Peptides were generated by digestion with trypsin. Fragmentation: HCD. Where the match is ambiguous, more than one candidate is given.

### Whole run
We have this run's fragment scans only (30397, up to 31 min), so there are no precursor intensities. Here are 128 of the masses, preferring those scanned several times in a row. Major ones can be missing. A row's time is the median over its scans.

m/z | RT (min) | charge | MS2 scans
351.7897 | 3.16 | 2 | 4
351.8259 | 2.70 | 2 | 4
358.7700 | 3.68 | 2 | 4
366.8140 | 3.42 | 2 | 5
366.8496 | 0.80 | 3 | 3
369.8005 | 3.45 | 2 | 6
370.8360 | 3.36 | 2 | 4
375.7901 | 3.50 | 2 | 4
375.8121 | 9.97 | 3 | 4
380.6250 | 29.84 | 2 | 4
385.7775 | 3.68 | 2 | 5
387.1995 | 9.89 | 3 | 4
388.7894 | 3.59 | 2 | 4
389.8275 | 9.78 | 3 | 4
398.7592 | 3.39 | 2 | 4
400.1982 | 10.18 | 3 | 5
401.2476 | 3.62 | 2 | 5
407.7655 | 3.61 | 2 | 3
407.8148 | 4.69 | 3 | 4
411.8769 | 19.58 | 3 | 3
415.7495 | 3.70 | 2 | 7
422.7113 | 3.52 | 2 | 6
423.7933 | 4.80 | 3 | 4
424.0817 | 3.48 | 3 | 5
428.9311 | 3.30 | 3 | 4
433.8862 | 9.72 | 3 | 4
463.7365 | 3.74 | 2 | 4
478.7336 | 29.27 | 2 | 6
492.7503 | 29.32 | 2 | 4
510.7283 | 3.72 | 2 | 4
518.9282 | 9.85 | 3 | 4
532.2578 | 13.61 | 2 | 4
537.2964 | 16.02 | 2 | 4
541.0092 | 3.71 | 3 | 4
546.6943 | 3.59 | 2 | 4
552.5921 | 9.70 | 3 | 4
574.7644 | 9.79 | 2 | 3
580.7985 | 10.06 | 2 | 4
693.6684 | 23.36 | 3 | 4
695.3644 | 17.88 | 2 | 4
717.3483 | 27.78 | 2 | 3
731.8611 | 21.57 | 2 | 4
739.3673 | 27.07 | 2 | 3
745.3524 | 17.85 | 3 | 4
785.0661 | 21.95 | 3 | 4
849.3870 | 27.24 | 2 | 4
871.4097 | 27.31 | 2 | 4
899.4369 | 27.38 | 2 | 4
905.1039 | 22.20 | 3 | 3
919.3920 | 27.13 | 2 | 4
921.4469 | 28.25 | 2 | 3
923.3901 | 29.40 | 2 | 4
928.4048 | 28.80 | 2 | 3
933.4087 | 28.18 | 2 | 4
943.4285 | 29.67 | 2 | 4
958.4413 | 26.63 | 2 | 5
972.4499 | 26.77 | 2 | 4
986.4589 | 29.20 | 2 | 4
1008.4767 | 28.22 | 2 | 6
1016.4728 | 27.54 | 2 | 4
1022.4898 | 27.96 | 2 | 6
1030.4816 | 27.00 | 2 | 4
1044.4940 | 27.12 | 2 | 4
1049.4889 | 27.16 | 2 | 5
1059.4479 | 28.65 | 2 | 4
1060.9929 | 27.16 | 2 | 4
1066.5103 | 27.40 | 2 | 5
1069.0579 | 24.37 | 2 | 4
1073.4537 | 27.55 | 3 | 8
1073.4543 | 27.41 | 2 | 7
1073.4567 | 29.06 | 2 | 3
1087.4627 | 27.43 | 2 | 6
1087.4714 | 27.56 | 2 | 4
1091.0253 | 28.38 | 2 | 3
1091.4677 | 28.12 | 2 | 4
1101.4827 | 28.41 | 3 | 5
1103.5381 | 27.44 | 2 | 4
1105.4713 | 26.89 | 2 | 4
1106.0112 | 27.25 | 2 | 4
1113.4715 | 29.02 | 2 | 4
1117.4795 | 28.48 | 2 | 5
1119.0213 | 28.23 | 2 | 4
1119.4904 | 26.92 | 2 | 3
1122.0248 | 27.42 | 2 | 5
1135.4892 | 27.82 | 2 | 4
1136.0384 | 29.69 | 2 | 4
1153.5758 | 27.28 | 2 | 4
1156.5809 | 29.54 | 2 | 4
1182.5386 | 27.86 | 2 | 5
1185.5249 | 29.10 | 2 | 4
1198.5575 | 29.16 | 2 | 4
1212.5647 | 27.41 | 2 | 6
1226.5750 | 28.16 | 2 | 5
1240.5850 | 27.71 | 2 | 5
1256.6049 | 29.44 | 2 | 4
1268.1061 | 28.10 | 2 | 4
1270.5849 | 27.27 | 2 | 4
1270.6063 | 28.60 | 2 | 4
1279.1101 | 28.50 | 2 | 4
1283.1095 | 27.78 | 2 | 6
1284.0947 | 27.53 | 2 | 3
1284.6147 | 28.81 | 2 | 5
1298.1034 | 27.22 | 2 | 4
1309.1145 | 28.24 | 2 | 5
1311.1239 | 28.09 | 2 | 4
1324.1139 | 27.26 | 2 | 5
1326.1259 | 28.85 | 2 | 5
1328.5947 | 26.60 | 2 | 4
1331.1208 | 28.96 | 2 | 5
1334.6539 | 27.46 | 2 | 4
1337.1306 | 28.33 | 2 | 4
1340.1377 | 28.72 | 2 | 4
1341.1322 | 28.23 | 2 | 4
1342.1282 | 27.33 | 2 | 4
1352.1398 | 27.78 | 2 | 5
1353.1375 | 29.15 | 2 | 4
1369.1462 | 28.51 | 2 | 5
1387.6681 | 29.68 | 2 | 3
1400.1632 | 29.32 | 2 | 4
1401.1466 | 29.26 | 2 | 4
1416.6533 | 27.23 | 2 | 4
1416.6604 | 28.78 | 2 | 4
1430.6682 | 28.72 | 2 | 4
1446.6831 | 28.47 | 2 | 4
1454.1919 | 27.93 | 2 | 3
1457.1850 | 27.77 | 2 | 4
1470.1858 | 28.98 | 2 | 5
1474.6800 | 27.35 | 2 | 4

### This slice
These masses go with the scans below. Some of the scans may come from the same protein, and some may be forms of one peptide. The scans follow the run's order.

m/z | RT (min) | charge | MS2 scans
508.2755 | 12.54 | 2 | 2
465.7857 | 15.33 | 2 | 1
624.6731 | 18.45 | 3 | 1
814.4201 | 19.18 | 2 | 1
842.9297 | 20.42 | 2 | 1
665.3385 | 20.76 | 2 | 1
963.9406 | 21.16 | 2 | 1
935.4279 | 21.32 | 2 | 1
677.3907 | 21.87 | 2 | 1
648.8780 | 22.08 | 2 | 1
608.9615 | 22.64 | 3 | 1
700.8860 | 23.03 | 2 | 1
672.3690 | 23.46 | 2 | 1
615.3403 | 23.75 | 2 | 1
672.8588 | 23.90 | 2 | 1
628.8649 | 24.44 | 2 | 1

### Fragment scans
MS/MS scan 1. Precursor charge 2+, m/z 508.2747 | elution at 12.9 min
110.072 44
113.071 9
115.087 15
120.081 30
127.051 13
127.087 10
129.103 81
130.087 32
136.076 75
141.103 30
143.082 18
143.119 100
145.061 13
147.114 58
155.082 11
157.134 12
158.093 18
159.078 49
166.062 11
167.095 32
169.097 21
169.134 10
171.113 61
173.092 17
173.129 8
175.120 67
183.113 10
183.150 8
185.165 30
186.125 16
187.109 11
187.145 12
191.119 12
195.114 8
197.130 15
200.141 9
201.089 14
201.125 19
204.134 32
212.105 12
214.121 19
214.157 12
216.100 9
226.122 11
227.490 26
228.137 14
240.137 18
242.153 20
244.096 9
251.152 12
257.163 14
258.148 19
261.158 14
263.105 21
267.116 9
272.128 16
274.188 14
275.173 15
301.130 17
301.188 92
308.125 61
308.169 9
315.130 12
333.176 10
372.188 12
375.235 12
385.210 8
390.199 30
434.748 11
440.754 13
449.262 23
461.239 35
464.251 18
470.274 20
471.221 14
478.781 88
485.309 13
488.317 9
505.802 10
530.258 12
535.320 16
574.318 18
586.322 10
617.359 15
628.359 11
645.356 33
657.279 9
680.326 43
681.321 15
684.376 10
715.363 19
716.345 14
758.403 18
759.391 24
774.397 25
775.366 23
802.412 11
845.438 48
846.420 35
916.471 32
Leading candidate: VAAEAIAGE(+57.02)K
Reliability: 0.75
Assignments: 129.103 -> y1-H2O+; 130.087 -> y1-NH3+; 143.119 -> a2+; 147.114 -> y1+; 171.113 -> b2+; 214.157 -> a3+; 242.153 -> b3+; 315.130 -> internal AGE(+57.02); 333.176 -> y2+; 372.188 -> y3-H2O+; 385.210 -> internal AEAI; 390.199 -> y3+; 461.239 -> y4+; 574.318 -> y5+; 645.356 -> y6+; 774.397 -> y7+; 845.438 -> y8+; 916.471 -> y9+

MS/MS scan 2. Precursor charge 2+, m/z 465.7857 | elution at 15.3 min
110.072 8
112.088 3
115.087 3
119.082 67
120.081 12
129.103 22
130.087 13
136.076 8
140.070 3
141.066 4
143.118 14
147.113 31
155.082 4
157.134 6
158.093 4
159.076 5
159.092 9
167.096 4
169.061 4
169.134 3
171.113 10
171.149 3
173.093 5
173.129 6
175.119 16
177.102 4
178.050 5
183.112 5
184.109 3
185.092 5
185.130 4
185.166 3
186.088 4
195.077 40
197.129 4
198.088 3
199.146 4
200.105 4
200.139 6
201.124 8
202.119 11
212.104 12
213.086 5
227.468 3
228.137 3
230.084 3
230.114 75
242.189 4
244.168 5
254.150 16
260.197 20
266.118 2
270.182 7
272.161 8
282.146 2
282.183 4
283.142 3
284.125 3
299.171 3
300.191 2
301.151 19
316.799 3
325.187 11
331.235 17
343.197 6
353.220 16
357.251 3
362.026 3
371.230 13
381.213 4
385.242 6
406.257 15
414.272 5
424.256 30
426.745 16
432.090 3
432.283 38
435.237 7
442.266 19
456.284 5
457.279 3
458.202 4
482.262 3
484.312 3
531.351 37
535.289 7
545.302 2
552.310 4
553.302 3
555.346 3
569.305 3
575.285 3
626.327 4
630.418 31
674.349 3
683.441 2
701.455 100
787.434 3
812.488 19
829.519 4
Leading candidate: TQAVVTAIK
Reliability: 0.99
Assignments: 129.103 -> y1-H2O+; 130.087 -> y1-NH3+; 143.118 -> internal AV-CO; 147.113 -> y1+; 155.082 -> internal TA-H2O; 157.134 -> internal AI-CO; 171.113 -> internal AV; 171.149 -> internal VV-CO; 173.093 -> internal TA; 173.129 -> internal VT-CO; 183.112 -> internal VT-H2O; 185.130 -> internal AI; 199.146 -> internal VV; 200.105 -> internal QA; 201.124 -> internal VT; 202.119 -> a2+; 212.104 -> b2-H2O+; 213.086 -> b2-NH3+; 230.114 -> b2+; 242.189 -> y2-H2O+; 254.150 -> internal VTA-H2O; 260.197 -> y2+; 270.182 -> internal AVV; 272.161 -> internal VTA; 282.183 -> internal VVT-H2O; 283.142 -> b3-H2O+; 284.125 -> b3-NH3+; 299.171 -> internal QAV; 300.191 -> internal VVT; 301.151 -> b3+; 331.235 -> y3+; 371.230 -> internal AVVT; 385.242 -> internal VTAI; 406.257 -> y8-H2O++; 414.272 -> y4-H2O+; 432.283 -> y4+; 482.262 -> b5-NH3+; 531.351 -> y5+; 630.418 -> y6+; 683.441 -> y7-H2O+; 701.455 -> y7+; 812.488 -> y8-NH3+; 829.519 -> y8+

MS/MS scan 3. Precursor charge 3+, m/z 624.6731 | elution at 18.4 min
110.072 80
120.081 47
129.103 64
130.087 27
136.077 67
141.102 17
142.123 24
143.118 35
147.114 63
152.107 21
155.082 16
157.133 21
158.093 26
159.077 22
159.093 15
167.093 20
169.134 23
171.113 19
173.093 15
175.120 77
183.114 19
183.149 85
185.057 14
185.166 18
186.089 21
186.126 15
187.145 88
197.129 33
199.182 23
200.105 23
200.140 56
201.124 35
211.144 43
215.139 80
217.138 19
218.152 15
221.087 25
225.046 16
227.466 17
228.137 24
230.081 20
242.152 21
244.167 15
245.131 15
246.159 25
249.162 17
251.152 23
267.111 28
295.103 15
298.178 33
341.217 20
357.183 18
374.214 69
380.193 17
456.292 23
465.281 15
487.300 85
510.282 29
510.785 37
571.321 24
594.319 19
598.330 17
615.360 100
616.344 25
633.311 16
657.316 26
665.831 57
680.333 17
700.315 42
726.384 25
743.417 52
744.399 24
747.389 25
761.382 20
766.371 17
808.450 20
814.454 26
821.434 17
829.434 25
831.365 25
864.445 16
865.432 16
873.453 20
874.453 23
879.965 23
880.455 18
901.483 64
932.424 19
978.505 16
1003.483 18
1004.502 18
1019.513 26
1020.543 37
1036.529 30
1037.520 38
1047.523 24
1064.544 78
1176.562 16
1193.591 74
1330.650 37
Leading candidate: LTTLIHEYSAQQIQAR
Reliability: 0.99
Assignments: 110.072 -> imm(H); 136.077 -> imm(Y); 158.093 -> y1-NH3+; 159.077 -> internal SA; 175.120 -> y1+; 187.145 -> a2+; 197.129 -> b2-H2O+; 200.105 -> internal AQ; 215.139 -> b2+; 242.152 -> internal QI; 246.159 -> y2+; 251.152 -> internal IH; 267.111 -> internal HE; 298.178 -> b3-H2O+; 357.183 -> y3-NH3+; 374.214 -> y3+; 380.193 -> internal IHE; 465.281 -> internal TLIH; 487.300 -> y4+; 598.330 -> y5-NH3+; 615.360 -> y5+; 657.316 -> y11-NH3++; 665.831 -> y11++; 726.384 -> y6-NH3+; 743.417 -> y6+; 808.450 -> b7+; 814.454 -> y7+; 829.434 -> y14++; 879.965 -> y15++; 901.483 -> y8+; 1047.523 -> y9-NH3+; 1064.544 -> y9+; 1176.562 -> y10-NH3+; 1193.591 -> y10+; 1330.650 -> y11+

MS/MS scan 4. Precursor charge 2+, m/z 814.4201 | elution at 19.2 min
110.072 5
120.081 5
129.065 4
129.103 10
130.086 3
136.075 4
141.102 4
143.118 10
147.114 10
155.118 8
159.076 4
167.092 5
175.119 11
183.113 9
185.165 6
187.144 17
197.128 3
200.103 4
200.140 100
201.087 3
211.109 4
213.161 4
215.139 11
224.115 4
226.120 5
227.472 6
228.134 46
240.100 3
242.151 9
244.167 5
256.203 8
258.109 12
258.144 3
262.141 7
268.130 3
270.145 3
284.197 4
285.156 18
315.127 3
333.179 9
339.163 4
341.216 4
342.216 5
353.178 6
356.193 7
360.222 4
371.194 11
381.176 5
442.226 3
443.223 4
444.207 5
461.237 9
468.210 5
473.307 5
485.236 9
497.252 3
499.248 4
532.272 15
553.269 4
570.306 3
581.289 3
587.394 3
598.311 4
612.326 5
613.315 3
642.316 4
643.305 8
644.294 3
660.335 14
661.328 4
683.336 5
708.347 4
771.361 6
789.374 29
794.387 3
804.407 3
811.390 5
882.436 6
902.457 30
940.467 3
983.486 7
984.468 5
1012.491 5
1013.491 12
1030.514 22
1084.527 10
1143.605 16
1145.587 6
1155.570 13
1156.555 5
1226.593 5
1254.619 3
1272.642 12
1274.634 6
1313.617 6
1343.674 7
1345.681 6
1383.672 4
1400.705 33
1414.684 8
Leading candidate: NIGAELQIEQAQADK
Reliability: 0.99
Assignments: 129.065 -> internal GA; 129.103 -> y1-H2O+; 130.086 -> y1-NH3+; 147.114 -> y1+; 200.103 -> internal QA; 200.140 -> a2+; 201.087 -> internal AE; 211.109 -> b2-NH3+; 228.134 -> b2+; 240.100 -> internal EQ-H2O; 242.151 -> internal LQ; 258.109 -> internal EQ; 262.141 -> y2+; 268.130 -> b3-NH3+; 285.156 -> b3+; 333.179 -> y3+; 339.163 -> b4-NH3+; 356.193 -> b4+; 371.194 -> internal ELQ; 443.223 -> y4-H2O+; 444.207 -> y4-NH3+; 461.237 -> y4+; 468.210 -> b5-NH3+; 485.236 -> b5+; 532.272 -> y5+; 581.289 -> b6-NH3+; 598.311 -> b6+; 642.316 -> y6-H2O+; 643.305 -> y6-NH3+; 660.335 -> y6+; 771.361 -> y7-H2O+; 789.374 -> y7+; 902.457 -> y8+; 1013.491 -> y9-NH3+; 1030.514 -> y9+; 1143.605 -> y10+; 1254.619 -> y11-H2O+; 1272.642 -> y11+; 1343.674 -> y12+; 1383.672 -> y13-NH3+; 1400.705 -> y13+

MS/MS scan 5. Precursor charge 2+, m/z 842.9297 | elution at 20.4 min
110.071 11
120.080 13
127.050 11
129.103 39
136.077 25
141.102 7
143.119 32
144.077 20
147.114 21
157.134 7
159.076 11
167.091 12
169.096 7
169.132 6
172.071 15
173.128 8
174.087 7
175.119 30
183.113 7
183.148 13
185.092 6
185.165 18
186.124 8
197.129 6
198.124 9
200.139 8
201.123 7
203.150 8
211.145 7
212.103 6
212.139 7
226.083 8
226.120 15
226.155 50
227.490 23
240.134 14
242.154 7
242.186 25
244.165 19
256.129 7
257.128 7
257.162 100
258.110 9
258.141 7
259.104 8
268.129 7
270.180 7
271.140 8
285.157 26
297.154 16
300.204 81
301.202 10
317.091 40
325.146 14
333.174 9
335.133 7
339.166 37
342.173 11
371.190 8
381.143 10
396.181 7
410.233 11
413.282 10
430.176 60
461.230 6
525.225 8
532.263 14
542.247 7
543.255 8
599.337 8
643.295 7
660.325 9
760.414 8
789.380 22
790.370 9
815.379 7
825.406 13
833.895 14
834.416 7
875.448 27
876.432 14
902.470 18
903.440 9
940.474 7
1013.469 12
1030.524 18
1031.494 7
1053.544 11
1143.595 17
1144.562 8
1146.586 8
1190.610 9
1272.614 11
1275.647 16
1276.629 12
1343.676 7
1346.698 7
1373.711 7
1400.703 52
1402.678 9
Against scan 4, this peptide measures about 57.02 Da heavier. Shared peaks include scan 4's y5+, y6+, y7+, y8+, y9+, y10+, y12+ and y13+. Moved by the same mass: scan 4's b2+ to 285.157, b3+ to 342.173, b5+ to 542.247.
Leading candidate: (+57.02)-NIGAELQIEQAQADK
Reliability: 0.55
Assignments: 129.103 -> y1-H2O+; 144.077 -> a1+; 147.114 -> y1+; 172.071 -> b1+; 257.162 -> a2+; 258.110 -> internal GAE; 268.129 -> b2-NH3+; 271.140 -> internal AQA; 285.157 -> b2+; 325.146 -> b3-NH3+; 333.174 -> y3+; 342.173 -> b3+; 371.190 -> internal ELQ; 396.181 -> b4-NH3+; 461.230 -> y4+; 525.225 -> b5-NH3+; 532.263 -> y5+; 542.247 -> b5+; 643.295 -> y6-NH3+; 660.325 -> y6+; 789.380 -> y7+; 834.416 -> precursor-NH3++; 902.470 -> y8+; 1030.524 -> y9+; 1143.595 -> y10+; 1343.676 -> y12+; 1400.703 -> y13+

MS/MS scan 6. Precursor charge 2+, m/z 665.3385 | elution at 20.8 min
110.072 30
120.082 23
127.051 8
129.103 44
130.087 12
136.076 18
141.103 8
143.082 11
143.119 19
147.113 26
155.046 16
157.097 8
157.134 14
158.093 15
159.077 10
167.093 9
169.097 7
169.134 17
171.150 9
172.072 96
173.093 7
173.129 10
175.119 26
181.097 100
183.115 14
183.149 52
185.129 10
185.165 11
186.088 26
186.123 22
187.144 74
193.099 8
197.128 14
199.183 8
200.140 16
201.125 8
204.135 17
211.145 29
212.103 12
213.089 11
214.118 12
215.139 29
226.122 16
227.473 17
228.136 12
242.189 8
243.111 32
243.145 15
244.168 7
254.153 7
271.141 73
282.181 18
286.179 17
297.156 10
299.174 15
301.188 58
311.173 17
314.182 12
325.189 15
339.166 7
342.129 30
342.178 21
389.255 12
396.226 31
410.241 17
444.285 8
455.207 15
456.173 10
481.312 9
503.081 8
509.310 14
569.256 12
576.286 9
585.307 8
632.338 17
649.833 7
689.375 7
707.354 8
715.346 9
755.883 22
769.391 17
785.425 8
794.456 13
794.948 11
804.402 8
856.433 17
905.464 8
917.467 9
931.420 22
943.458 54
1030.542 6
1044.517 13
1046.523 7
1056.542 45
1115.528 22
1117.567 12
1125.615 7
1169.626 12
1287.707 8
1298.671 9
Leading candidate: TIALSEGNYFSK
Reliability: 0.90
Assignments: 120.082 -> imm(F); 129.103 -> y1-H2O+; 130.087 -> y1-NH3+; 136.076 -> imm(Y); 147.113 -> y1+; 187.144 -> a2+; 197.128 -> b2-H2O+; 215.139 -> b2+; 286.179 -> b3+; 715.346 -> y6+; 931.420 -> y8+; 1044.517 -> y9+; 1115.528 -> y10+

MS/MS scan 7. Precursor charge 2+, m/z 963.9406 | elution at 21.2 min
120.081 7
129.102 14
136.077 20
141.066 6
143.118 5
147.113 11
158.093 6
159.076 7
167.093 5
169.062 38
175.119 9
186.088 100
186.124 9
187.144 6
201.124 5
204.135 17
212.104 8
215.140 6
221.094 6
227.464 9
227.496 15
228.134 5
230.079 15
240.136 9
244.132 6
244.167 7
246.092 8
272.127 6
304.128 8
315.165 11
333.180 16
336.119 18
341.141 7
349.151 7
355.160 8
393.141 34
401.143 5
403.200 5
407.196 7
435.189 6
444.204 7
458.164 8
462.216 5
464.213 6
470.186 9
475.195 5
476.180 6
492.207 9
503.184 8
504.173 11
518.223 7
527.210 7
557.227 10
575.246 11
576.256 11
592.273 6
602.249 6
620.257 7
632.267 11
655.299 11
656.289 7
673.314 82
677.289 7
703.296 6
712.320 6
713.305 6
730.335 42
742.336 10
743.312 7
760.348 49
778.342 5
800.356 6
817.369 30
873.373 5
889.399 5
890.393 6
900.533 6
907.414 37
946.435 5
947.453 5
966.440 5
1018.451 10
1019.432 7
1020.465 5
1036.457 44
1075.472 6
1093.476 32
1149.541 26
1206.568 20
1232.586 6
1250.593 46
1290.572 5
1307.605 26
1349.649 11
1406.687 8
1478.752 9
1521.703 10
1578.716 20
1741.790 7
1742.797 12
Leading candidate: GQYGD(+57.02)VTIEFSPNEEGK
Reliability: 0.30
Alternatives: GQYGDVTIE(+57.02)FSPNEEGK [0.20]
Localization is not certain.
Assignments (best match): 120.081 -> imm(F); 129.102 -> y1-H2O+; 136.077 -> imm(Y); 147.113 -> y1+; 158.093 -> a2+; 169.062 -> b2-NH3+; 186.088 -> b2+; 186.124 -> y2-H2O+; 187.144 -> internal TI-CO; 201.124 -> internal VT; 204.135 -> y2+; 212.104 -> internal PN; 215.140 -> internal TI; 221.094 -> internal YG; 230.079 -> internal GD(+57.02); 315.165 -> y3-H2O+; 333.180 -> y3+; 349.151 -> b3+; 393.141 -> internal YGD(+57.02); 444.204 -> y4-H2O+; 462.216 -> y4+; 470.186 -> internal PNEE; 492.207 -> internal YGD(+57.02)V; 527.210 -> internal PNEEG; 576.256 -> y5+; 655.299 -> y6-H2O+; 656.289 -> y6-NH3+; 673.314 -> y6+; 677.289 -> b6+; 742.336 -> y7-H2O+; 743.312 -> y7-NH3+; 760.348 -> y7+; 778.342 -> b7+; 889.399 -> y8-H2O+; 890.393 -> y8-NH3+; 907.414 -> y8+; 1018.451 -> y9-H2O+; 1019.432 -> y9-NH3+; 1020.465 -> b9+; 1036.457 -> y9+; 1149.541 -> y10+; 1232.586 -> y11-H2O+; 1250.593 -> y11+; 1349.649 -> y12+; 1521.703 -> y13+; 1578.716 -> y14+; 1741.790 -> y15+; 1742.797 -> y15+ iso1

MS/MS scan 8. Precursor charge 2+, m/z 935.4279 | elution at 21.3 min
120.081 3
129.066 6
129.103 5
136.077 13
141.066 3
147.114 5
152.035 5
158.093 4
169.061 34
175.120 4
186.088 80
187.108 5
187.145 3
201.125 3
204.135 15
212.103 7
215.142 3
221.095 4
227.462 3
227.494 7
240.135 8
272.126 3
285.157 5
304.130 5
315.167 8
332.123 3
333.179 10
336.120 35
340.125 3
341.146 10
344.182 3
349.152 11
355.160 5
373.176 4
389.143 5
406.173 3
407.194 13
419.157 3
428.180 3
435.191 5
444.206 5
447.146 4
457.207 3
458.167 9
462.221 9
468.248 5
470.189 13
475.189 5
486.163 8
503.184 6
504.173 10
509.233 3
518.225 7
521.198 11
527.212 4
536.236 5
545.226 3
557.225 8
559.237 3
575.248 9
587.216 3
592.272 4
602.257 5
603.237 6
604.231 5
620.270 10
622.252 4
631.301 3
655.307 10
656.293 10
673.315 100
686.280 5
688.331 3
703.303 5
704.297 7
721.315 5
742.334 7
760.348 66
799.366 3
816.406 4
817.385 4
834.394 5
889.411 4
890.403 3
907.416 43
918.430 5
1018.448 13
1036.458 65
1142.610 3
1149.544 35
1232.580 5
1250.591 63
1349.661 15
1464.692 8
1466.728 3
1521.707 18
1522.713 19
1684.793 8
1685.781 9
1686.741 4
Leading candidate: GQYGDVTIEFSPNEEGK
Reliability: 0.99
Assignments: 120.081 -> imm(F); 129.103 -> y1-H2O+; 136.077 -> imm(Y); 147.114 -> y1+; 158.093 -> a2+; 169.061 -> b2-NH3+; 186.088 -> b2+; 187.108 -> y2-NH3+; 187.145 -> internal TI-CO; 201.125 -> internal VT; 204.135 -> y2+; 212.103 -> internal PN; 215.142 -> internal TI; 272.126 -> internal GDV; 315.167 -> y3-H2O+; 332.123 -> b3-NH3+; 333.179 -> y3+; 336.120 -> internal YGD; 341.146 -> internal PNE; 344.182 -> internal TIE; 349.152 -> b3+; 389.143 -> b4-NH3+; 406.173 -> b4+; 428.180 -> internal SPNE; 435.191 -> internal YGDV; 444.206 -> y4-H2O+; 462.221 -> y4+; 470.189 -> internal PNEE; 503.184 -> b5-H2O+; 504.173 -> b5-NH3+; 521.198 -> b5+; 527.212 -> internal PNEEG; 559.237 -> y5-NH3+; 592.272 -> a6+; 602.257 -> b6-H2O+; 603.237 -> b6-NH3+; 620.270 -> b6+; 655.307 -> y6-H2O+; 656.293 -> y6-NH3+; 673.315 -> y6+; 703.303 -> b7-H2O+; 704.297 -> b7-NH3+; 721.315 -> b7+; 742.334 -> y7-H2O+; 760.348 -> y7+; 834.394 -> b8+; 889.411 -> y8-H2O+; 907.416 -> y8+; 1018.448 -> y9-H2O+; 1036.458 -> y9+; 1149.544 -> y10+; 1232.580 -> y11-H2O+; 1250.591 -> y11+; 1349.661 -> y12+; 1464.692 -> y13+; 1521.707 -> y14+; 1522.713 -> y14+ iso1

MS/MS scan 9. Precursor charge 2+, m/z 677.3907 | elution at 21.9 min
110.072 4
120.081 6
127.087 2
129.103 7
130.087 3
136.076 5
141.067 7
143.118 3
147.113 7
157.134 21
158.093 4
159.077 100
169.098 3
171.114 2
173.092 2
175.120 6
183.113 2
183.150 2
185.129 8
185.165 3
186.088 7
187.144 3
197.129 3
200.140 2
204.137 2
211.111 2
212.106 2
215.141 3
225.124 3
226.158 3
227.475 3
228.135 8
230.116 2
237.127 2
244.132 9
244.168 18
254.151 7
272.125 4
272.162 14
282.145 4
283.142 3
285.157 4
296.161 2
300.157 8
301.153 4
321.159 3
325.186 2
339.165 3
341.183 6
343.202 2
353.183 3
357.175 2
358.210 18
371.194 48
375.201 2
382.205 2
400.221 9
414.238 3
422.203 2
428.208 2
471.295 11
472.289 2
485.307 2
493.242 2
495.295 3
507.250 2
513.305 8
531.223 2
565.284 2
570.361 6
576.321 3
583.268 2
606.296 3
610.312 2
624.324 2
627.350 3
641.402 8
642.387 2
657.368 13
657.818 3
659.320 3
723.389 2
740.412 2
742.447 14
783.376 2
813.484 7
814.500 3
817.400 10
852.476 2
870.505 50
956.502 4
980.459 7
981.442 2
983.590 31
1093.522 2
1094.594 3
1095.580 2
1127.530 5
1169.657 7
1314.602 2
Leading candidate: ALE(+57.02)LGATAVINPK
Reliability: 0.90
Assignments: 129.103 -> y1-H2O+; 130.087 -> y1-NH3+; 143.118 -> internal LG-CO; 147.113 -> y1+; 157.134 -> a2+; 171.114 -> internal LG; 173.092 -> internal AT; 185.129 -> b2+; 200.140 -> internal IN-CO; 212.106 -> internal NP; 226.158 -> y2-H2O+; 228.135 -> internal IN; 230.116 -> internal GAT; 244.132 -> internal ATA; 244.168 -> y2+; 254.151 -> internal TAV-H2O; 272.162 -> internal TAV; 282.145 -> internal LE(+57.02)-H2O; 300.157 -> internal LE(+57.02); 301.153 -> internal GATA; 325.186 -> internal INP; 341.183 -> y3-NH3+; 343.202 -> a3+; 353.183 -> b3-H2O+; 358.210 -> y3+; 371.194 -> b3+; 471.295 -> y4+; 570.361 -> y5+; 576.321 -> y11-H2O++; 641.402 -> y6+; 742.447 -> y7+; 813.484 -> y8+; 870.505 -> y9+; 983.590 -> y10+; 1169.657 -> y11+

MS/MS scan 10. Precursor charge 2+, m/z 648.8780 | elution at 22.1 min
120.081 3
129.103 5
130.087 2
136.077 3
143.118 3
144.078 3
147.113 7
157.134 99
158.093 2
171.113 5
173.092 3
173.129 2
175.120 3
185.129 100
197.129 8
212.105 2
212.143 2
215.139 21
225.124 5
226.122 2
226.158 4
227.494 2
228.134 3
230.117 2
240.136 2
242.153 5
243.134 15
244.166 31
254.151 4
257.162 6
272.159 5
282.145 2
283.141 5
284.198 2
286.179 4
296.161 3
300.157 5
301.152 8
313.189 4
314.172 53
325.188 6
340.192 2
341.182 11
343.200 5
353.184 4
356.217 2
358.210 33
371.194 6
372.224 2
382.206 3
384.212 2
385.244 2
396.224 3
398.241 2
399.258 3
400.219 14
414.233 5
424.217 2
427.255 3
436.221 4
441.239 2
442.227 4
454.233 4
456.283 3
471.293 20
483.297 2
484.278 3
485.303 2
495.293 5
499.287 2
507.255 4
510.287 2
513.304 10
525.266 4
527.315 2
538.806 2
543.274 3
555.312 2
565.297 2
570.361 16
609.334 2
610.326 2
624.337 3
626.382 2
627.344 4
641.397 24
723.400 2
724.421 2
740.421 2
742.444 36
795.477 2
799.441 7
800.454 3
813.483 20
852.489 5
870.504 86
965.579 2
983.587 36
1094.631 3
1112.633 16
Relative to scan 9, this peptide measures about 57.03 Da lighter. Recurring here: scan 9's y3+, y4+, y5+, y6+, y7+, y8+, y9+ and y10+. Moved by the same mass: scan 9's b3+ to 314.172, y11+ to 1112.633.
Leading candidate: ALELGATAVINPK
Reliability: 0.99
Assignments: 129.103 -> y1-H2O+; 130.087 -> y1-NH3+; 143.118 -> internal LG-CO; 147.113 -> y1+; 157.134 -> a2+; 171.113 -> internal LG; 173.092 -> internal AT; 185.129 -> b2+; 212.105 -> internal NP; 215.139 -> internal LE-CO; 225.124 -> internal LE-H2O; 228.134 -> internal IN; 243.134 -> internal LE; 244.166 -> y2+; 254.151 -> internal TAV-H2O; 272.159 -> internal TAV; 282.145 -> internal ELG-H2O; 284.198 -> internal AVI; 286.179 -> a3+; 296.161 -> b3-H2O+; 300.157 -> internal ELG; 301.152 -> internal GATA; 314.172 -> b3+; 325.188 -> internal INP; 341.182 -> y3-NH3+; 343.200 -> internal LGAT; 356.217 -> internal LEL; 358.210 -> y3+; 371.194 -> internal ELGA; 385.244 -> internal TAVI; 398.241 -> y8-H2O++; 399.258 -> a4+; 427.255 -> b4+; 456.283 -> a5+; 471.293 -> y4+; 483.297 -> y10-H2O++; 484.278 -> b5+; 555.312 -> b6+; 570.361 -> y5+; 641.397 -> y6+; 742.444 -> y7+; 795.477 -> y8-H2O+; 813.483 -> y8+; 852.489 -> y9-H2O+; 870.504 -> y9+; 965.579 -> y10-H2O+; 983.587 -> y10+; 1094.631 -> y11-H2O+; 1112.633 -> y11+

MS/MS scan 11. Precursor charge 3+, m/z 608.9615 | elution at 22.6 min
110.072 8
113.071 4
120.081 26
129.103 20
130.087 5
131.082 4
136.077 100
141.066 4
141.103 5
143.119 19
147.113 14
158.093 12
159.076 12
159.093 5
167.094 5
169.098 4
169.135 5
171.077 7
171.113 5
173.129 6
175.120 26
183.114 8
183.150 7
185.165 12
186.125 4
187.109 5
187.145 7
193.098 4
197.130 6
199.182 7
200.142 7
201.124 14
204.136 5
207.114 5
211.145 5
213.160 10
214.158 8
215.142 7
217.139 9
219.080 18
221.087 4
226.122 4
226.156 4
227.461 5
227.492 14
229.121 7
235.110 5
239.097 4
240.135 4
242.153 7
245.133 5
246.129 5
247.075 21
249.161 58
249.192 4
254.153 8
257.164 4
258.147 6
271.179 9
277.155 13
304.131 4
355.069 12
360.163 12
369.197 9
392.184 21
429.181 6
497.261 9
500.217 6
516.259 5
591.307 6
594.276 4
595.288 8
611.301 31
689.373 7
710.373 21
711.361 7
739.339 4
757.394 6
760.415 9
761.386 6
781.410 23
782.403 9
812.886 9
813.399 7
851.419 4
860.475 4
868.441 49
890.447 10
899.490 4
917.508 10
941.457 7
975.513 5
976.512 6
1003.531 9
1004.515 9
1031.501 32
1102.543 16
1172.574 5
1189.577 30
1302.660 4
Leading candidate: YLDMLSAYSAVNQGHR
Reliability: 0.99
Assignments: 110.072 -> imm(H); 131.082 -> internal SA-CO; 136.077 -> imm(Y); 141.066 -> internal SA-H2O; 143.119 -> internal AV-CO; 158.093 -> y1-NH3+; 159.076 -> internal SA; 171.113 -> internal AV; 173.129 -> internal LS-CO; 175.120 -> y1+; 183.114 -> internal LS-H2O; 201.124 -> internal LS; 207.114 -> internal AY-CO; 217.139 -> internal ML-CO; 219.080 -> internal DM-CO; 229.121 -> internal LD; 235.110 -> internal AY; 240.135 -> internal SAV-H2O; 245.133 -> internal ML; 247.075 -> internal DM; 249.161 -> a2+; 258.147 -> internal SAV; 277.155 -> b2+; 360.163 -> internal LDM; 369.197 -> y3+; 392.184 -> b3+; 497.261 -> y4+; 516.259 -> y9++; 594.276 -> y5-NH3+; 595.288 -> y11++; 611.301 -> y5+; 710.373 -> y6+; 781.410 -> y7+; 851.419 -> y8-NH3+; 868.441 -> y8+; 1031.501 -> y9+; 1102.543 -> y10+; 1189.577 -> y11+; 1302.660 -> y12+

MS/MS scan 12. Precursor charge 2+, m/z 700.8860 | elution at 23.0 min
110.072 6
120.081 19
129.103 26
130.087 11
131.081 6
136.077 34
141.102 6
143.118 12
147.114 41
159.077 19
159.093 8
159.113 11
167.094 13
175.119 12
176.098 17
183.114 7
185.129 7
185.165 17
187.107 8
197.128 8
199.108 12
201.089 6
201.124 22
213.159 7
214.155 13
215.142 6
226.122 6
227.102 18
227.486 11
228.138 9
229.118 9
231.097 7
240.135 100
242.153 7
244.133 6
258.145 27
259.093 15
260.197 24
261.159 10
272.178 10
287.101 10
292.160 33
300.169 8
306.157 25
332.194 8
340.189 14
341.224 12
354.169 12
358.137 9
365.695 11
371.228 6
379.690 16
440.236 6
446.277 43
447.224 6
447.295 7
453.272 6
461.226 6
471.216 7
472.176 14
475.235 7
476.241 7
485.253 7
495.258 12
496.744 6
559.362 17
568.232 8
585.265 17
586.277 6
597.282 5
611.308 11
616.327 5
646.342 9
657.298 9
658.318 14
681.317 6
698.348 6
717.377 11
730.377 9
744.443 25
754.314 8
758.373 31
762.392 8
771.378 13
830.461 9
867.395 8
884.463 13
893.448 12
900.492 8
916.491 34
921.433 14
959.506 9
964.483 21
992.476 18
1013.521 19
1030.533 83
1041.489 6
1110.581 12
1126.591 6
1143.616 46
Leading candidate: ASVLND(+57.02)GQIWIK
Reliability: 0.75
Assignments: 129.103 -> y1-H2O+; 130.087 -> y1-NH3+; 131.081 -> a2+; 147.114 -> y1+; 159.077 -> b2+; 159.093 -> imm(W); 240.135 -> b3-H2O+; 258.145 -> b3+; 260.197 -> y2+; 358.137 -> internal D(+57.02)GQ; 371.228 -> b4+; 446.277 -> y3+; 472.176 -> internal ND(+57.02)GQ; 485.253 -> internal GQIW; 559.362 -> y4+; 744.443 -> y6+; 916.491 -> y7+; 1030.533 -> y8+; 1126.591 -> y9-NH3+; 1143.616 -> y9+

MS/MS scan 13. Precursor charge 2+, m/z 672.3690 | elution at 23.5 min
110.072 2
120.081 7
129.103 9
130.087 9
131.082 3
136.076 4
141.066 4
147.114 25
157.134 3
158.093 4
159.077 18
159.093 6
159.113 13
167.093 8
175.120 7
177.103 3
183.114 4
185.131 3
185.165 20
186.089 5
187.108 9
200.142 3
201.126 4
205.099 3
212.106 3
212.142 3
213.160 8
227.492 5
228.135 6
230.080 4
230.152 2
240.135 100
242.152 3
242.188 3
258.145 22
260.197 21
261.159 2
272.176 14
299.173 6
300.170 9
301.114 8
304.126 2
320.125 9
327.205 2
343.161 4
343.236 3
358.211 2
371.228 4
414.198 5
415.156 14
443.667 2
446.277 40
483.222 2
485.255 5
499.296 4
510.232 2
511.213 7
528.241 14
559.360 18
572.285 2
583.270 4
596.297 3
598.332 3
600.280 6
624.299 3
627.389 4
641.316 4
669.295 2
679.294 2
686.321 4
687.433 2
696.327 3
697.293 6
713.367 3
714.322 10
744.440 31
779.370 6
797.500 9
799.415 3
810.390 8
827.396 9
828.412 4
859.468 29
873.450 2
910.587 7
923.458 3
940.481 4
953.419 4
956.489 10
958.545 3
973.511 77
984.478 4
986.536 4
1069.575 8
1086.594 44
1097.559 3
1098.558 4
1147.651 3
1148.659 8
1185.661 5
Leading candidate: ASVLNDGQIWIK
Reliability: 0.99
Assignments: 129.103 -> y1-H2O+; 130.087 -> y1-NH3+; 131.082 -> a2+; 141.066 -> b2-H2O+; 147.114 -> y1+; 158.093 -> internal GQ-CO; 159.077 -> b2+; 159.093 -> imm(W); 159.113 -> internal SV-CO; 185.165 -> internal VL-CO; 186.089 -> internal GQ; 187.108 -> internal SV; 213.160 -> internal VL; 228.135 -> internal LN; 230.152 -> a3+; 240.135 -> b3-H2O+; 242.152 -> internal QI; 242.188 -> y2-H2O+; 258.145 -> b3+; 260.197 -> y2+; 272.176 -> internal IW-CO; 299.173 -> internal GQI; 300.170 -> internal IW; 301.114 -> internal DGQ; 327.205 -> internal VLN; 343.161 -> internal LND; 343.236 -> a4+; 371.228 -> b4+; 414.198 -> internal DGQI; 415.156 -> internal NDGQ; 446.277 -> y3+; 485.255 -> internal GQIW; 559.360 -> y4+; 583.270 -> b6-NH3+; 744.440 -> y6+; 859.468 -> y7+; 956.489 -> y8-NH3+; 973.511 -> y8+; 1069.575 -> y9-NH3+; 1086.594 -> y9+; 1185.661 -> y10+

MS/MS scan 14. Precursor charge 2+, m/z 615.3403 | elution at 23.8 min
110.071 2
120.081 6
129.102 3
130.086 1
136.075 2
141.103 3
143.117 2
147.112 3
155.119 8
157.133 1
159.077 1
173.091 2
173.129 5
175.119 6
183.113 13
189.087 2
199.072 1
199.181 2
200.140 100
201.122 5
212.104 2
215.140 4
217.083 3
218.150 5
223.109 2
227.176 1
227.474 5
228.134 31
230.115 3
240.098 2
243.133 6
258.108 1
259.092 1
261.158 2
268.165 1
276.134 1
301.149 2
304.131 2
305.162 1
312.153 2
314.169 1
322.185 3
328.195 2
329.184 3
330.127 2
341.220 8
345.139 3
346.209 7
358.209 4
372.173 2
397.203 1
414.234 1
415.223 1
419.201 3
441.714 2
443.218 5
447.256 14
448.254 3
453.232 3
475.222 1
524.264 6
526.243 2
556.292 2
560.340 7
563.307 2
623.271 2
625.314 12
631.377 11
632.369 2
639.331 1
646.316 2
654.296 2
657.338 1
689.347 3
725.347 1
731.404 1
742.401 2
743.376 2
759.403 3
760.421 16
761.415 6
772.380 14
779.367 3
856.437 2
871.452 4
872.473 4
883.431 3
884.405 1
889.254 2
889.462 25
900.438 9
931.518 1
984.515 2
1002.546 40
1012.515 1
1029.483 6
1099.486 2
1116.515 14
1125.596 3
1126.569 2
Leading candidate: NILEEALTQAK
Reliability: 0.99
Assignments: 129.102 -> y1-H2O+; 130.086 -> y1-NH3+; 147.112 -> y1+; 199.181 -> internal IL-CO; 200.140 -> a2+; 201.122 -> y2-NH3+; 212.104 -> internal TQ-H2O; 215.140 -> internal LT; 218.150 -> y2+; 227.176 -> internal IL; 228.134 -> b2+; 230.115 -> internal TQ; 243.133 -> internal LE; 259.092 -> internal EE; 301.149 -> internal TQA; 314.169 -> internal EAL; 329.184 -> y3-NH3+; 330.127 -> internal EEA; 341.220 -> b3+; 346.209 -> y3+; 414.234 -> internal ALTQ; 447.256 -> y4+; 453.232 -> b4-NH3+; 560.340 -> y5+; 631.377 -> y6+; 760.421 -> y7+; 871.452 -> y8-H2O+; 889.462 -> y8+; 1002.546 -> y9+

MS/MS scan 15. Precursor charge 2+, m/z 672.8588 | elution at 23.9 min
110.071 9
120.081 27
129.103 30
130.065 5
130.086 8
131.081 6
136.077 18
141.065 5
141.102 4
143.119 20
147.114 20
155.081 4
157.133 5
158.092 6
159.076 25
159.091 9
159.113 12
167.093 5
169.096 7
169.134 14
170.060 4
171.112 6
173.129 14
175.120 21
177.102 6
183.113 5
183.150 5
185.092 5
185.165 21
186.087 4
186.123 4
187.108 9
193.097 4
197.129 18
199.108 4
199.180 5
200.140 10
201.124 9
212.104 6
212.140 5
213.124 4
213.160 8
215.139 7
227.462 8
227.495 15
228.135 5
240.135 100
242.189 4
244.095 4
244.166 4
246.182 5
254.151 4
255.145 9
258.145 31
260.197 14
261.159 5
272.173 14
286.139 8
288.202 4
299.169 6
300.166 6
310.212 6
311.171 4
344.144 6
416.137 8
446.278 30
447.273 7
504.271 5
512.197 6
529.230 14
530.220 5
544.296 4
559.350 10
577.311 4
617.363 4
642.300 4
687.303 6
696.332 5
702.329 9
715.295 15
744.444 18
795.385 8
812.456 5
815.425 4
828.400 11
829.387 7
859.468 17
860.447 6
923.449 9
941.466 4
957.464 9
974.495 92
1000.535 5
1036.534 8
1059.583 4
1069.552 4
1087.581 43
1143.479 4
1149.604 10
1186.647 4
Compared with scan 13, the neutral mass is about 0.98 Da heavier. Recurring here: that scan's b2+, b3+, y1+, y2+, y3+, y6+ and y7+. Moved by the same mass: scan 13's y8+ to 974.495, y9+ to 1087.581, y10+ to 1186.647.
Leading candidate: ASVLN(+0.98)DGQIWIK
Reliability: 0.98
Assignments: 129.103 -> y1-H2O+; 130.086 -> y1-NH3+; 131.081 -> a2+; 141.065 -> b2-H2O+; 147.114 -> y1+; 158.092 -> internal GQ-CO; 159.076 -> b2+; 159.091 -> imm(W); 159.113 -> internal SV-CO; 169.096 -> internal SV-H2O; 185.165 -> internal VL-CO; 186.087 -> internal GQ; 187.108 -> internal SV; 213.160 -> internal VL; 240.135 -> b3-H2O+; 242.189 -> y2-H2O+; 258.145 -> b3+; 260.197 -> y2+; 299.169 -> internal GQI; 344.144 -> internal LN(+0.98)D; 446.278 -> y3+; 544.296 -> y9++; 744.444 -> y6+; 859.468 -> y7+; 957.464 -> y8-NH3+; 974.495 -> y8+; 1087.581 -> y9+; 1186.647 -> y10+

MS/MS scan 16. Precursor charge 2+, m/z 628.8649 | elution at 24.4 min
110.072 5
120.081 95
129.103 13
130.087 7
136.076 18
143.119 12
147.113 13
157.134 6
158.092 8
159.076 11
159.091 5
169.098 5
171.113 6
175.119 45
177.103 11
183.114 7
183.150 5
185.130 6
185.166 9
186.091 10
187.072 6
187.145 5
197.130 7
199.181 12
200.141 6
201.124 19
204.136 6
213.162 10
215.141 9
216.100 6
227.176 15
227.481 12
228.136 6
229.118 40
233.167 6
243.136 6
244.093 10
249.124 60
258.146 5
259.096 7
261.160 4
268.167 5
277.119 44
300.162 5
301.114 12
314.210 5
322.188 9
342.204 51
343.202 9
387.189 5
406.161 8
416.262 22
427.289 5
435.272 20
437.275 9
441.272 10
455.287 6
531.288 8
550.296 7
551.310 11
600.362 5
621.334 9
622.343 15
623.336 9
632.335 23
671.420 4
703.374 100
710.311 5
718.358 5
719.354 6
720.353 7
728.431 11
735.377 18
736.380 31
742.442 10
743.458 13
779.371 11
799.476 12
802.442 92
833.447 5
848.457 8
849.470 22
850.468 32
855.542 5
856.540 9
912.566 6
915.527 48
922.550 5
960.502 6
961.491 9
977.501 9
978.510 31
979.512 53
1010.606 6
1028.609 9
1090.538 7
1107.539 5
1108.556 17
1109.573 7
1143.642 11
Leading candidate: IDILVATDVAAR
Reliability: 0.99
Assignments: 158.092 -> y1-NH3+; 175.119 -> y1+; 201.124 -> a2+; 229.118 -> b2+; 314.210 -> a3+; 342.204 -> b3+; 387.189 -> internal VATD; 416.262 -> y4+; 427.289 -> a4+; 437.275 -> b4-H2O+; 441.272 -> internal DILV; 455.287 -> b4+; 531.288 -> y5+; 632.335 -> y6+; 703.374 -> y7+; 802.442 -> y8+; 915.527 -> y9+; 1010.606 -> y10-H2O+; 1028.609 -> y10+; 1143.642 -> y11+

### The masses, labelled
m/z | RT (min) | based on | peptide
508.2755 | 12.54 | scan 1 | VAAEAIAGE(+57.02)K (uncertain)
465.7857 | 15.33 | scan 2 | TQAVVTAIK
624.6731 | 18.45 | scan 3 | LTTLIHEYSAQQIQAR
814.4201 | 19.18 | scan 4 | NIGAELQIEQAQADK
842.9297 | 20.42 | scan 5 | (+57.02)-NIGAELQIEQAQADK (uncertain)
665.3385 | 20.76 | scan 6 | TIALSEGNYFSK
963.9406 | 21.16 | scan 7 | GQYGD(+57.02)VTIEFSPNEEGK (only a guess)
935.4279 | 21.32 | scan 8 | GQYGDVTIEFSPNEEGK
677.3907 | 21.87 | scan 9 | ALE(+57.02)LGATAVINPK
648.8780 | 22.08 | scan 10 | ALELGATAVINPK
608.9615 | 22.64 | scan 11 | YLDMLSAYSAVNQGHR
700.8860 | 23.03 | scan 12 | ASVLND(+57.02)GQIWIK (uncertain)
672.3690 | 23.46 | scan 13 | ASVLNDGQIWIK
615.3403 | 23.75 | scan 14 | NILEEALTQAK
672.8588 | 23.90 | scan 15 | ASVLN(+0.98)DGQIWIK
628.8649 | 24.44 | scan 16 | IDILVATDVAAR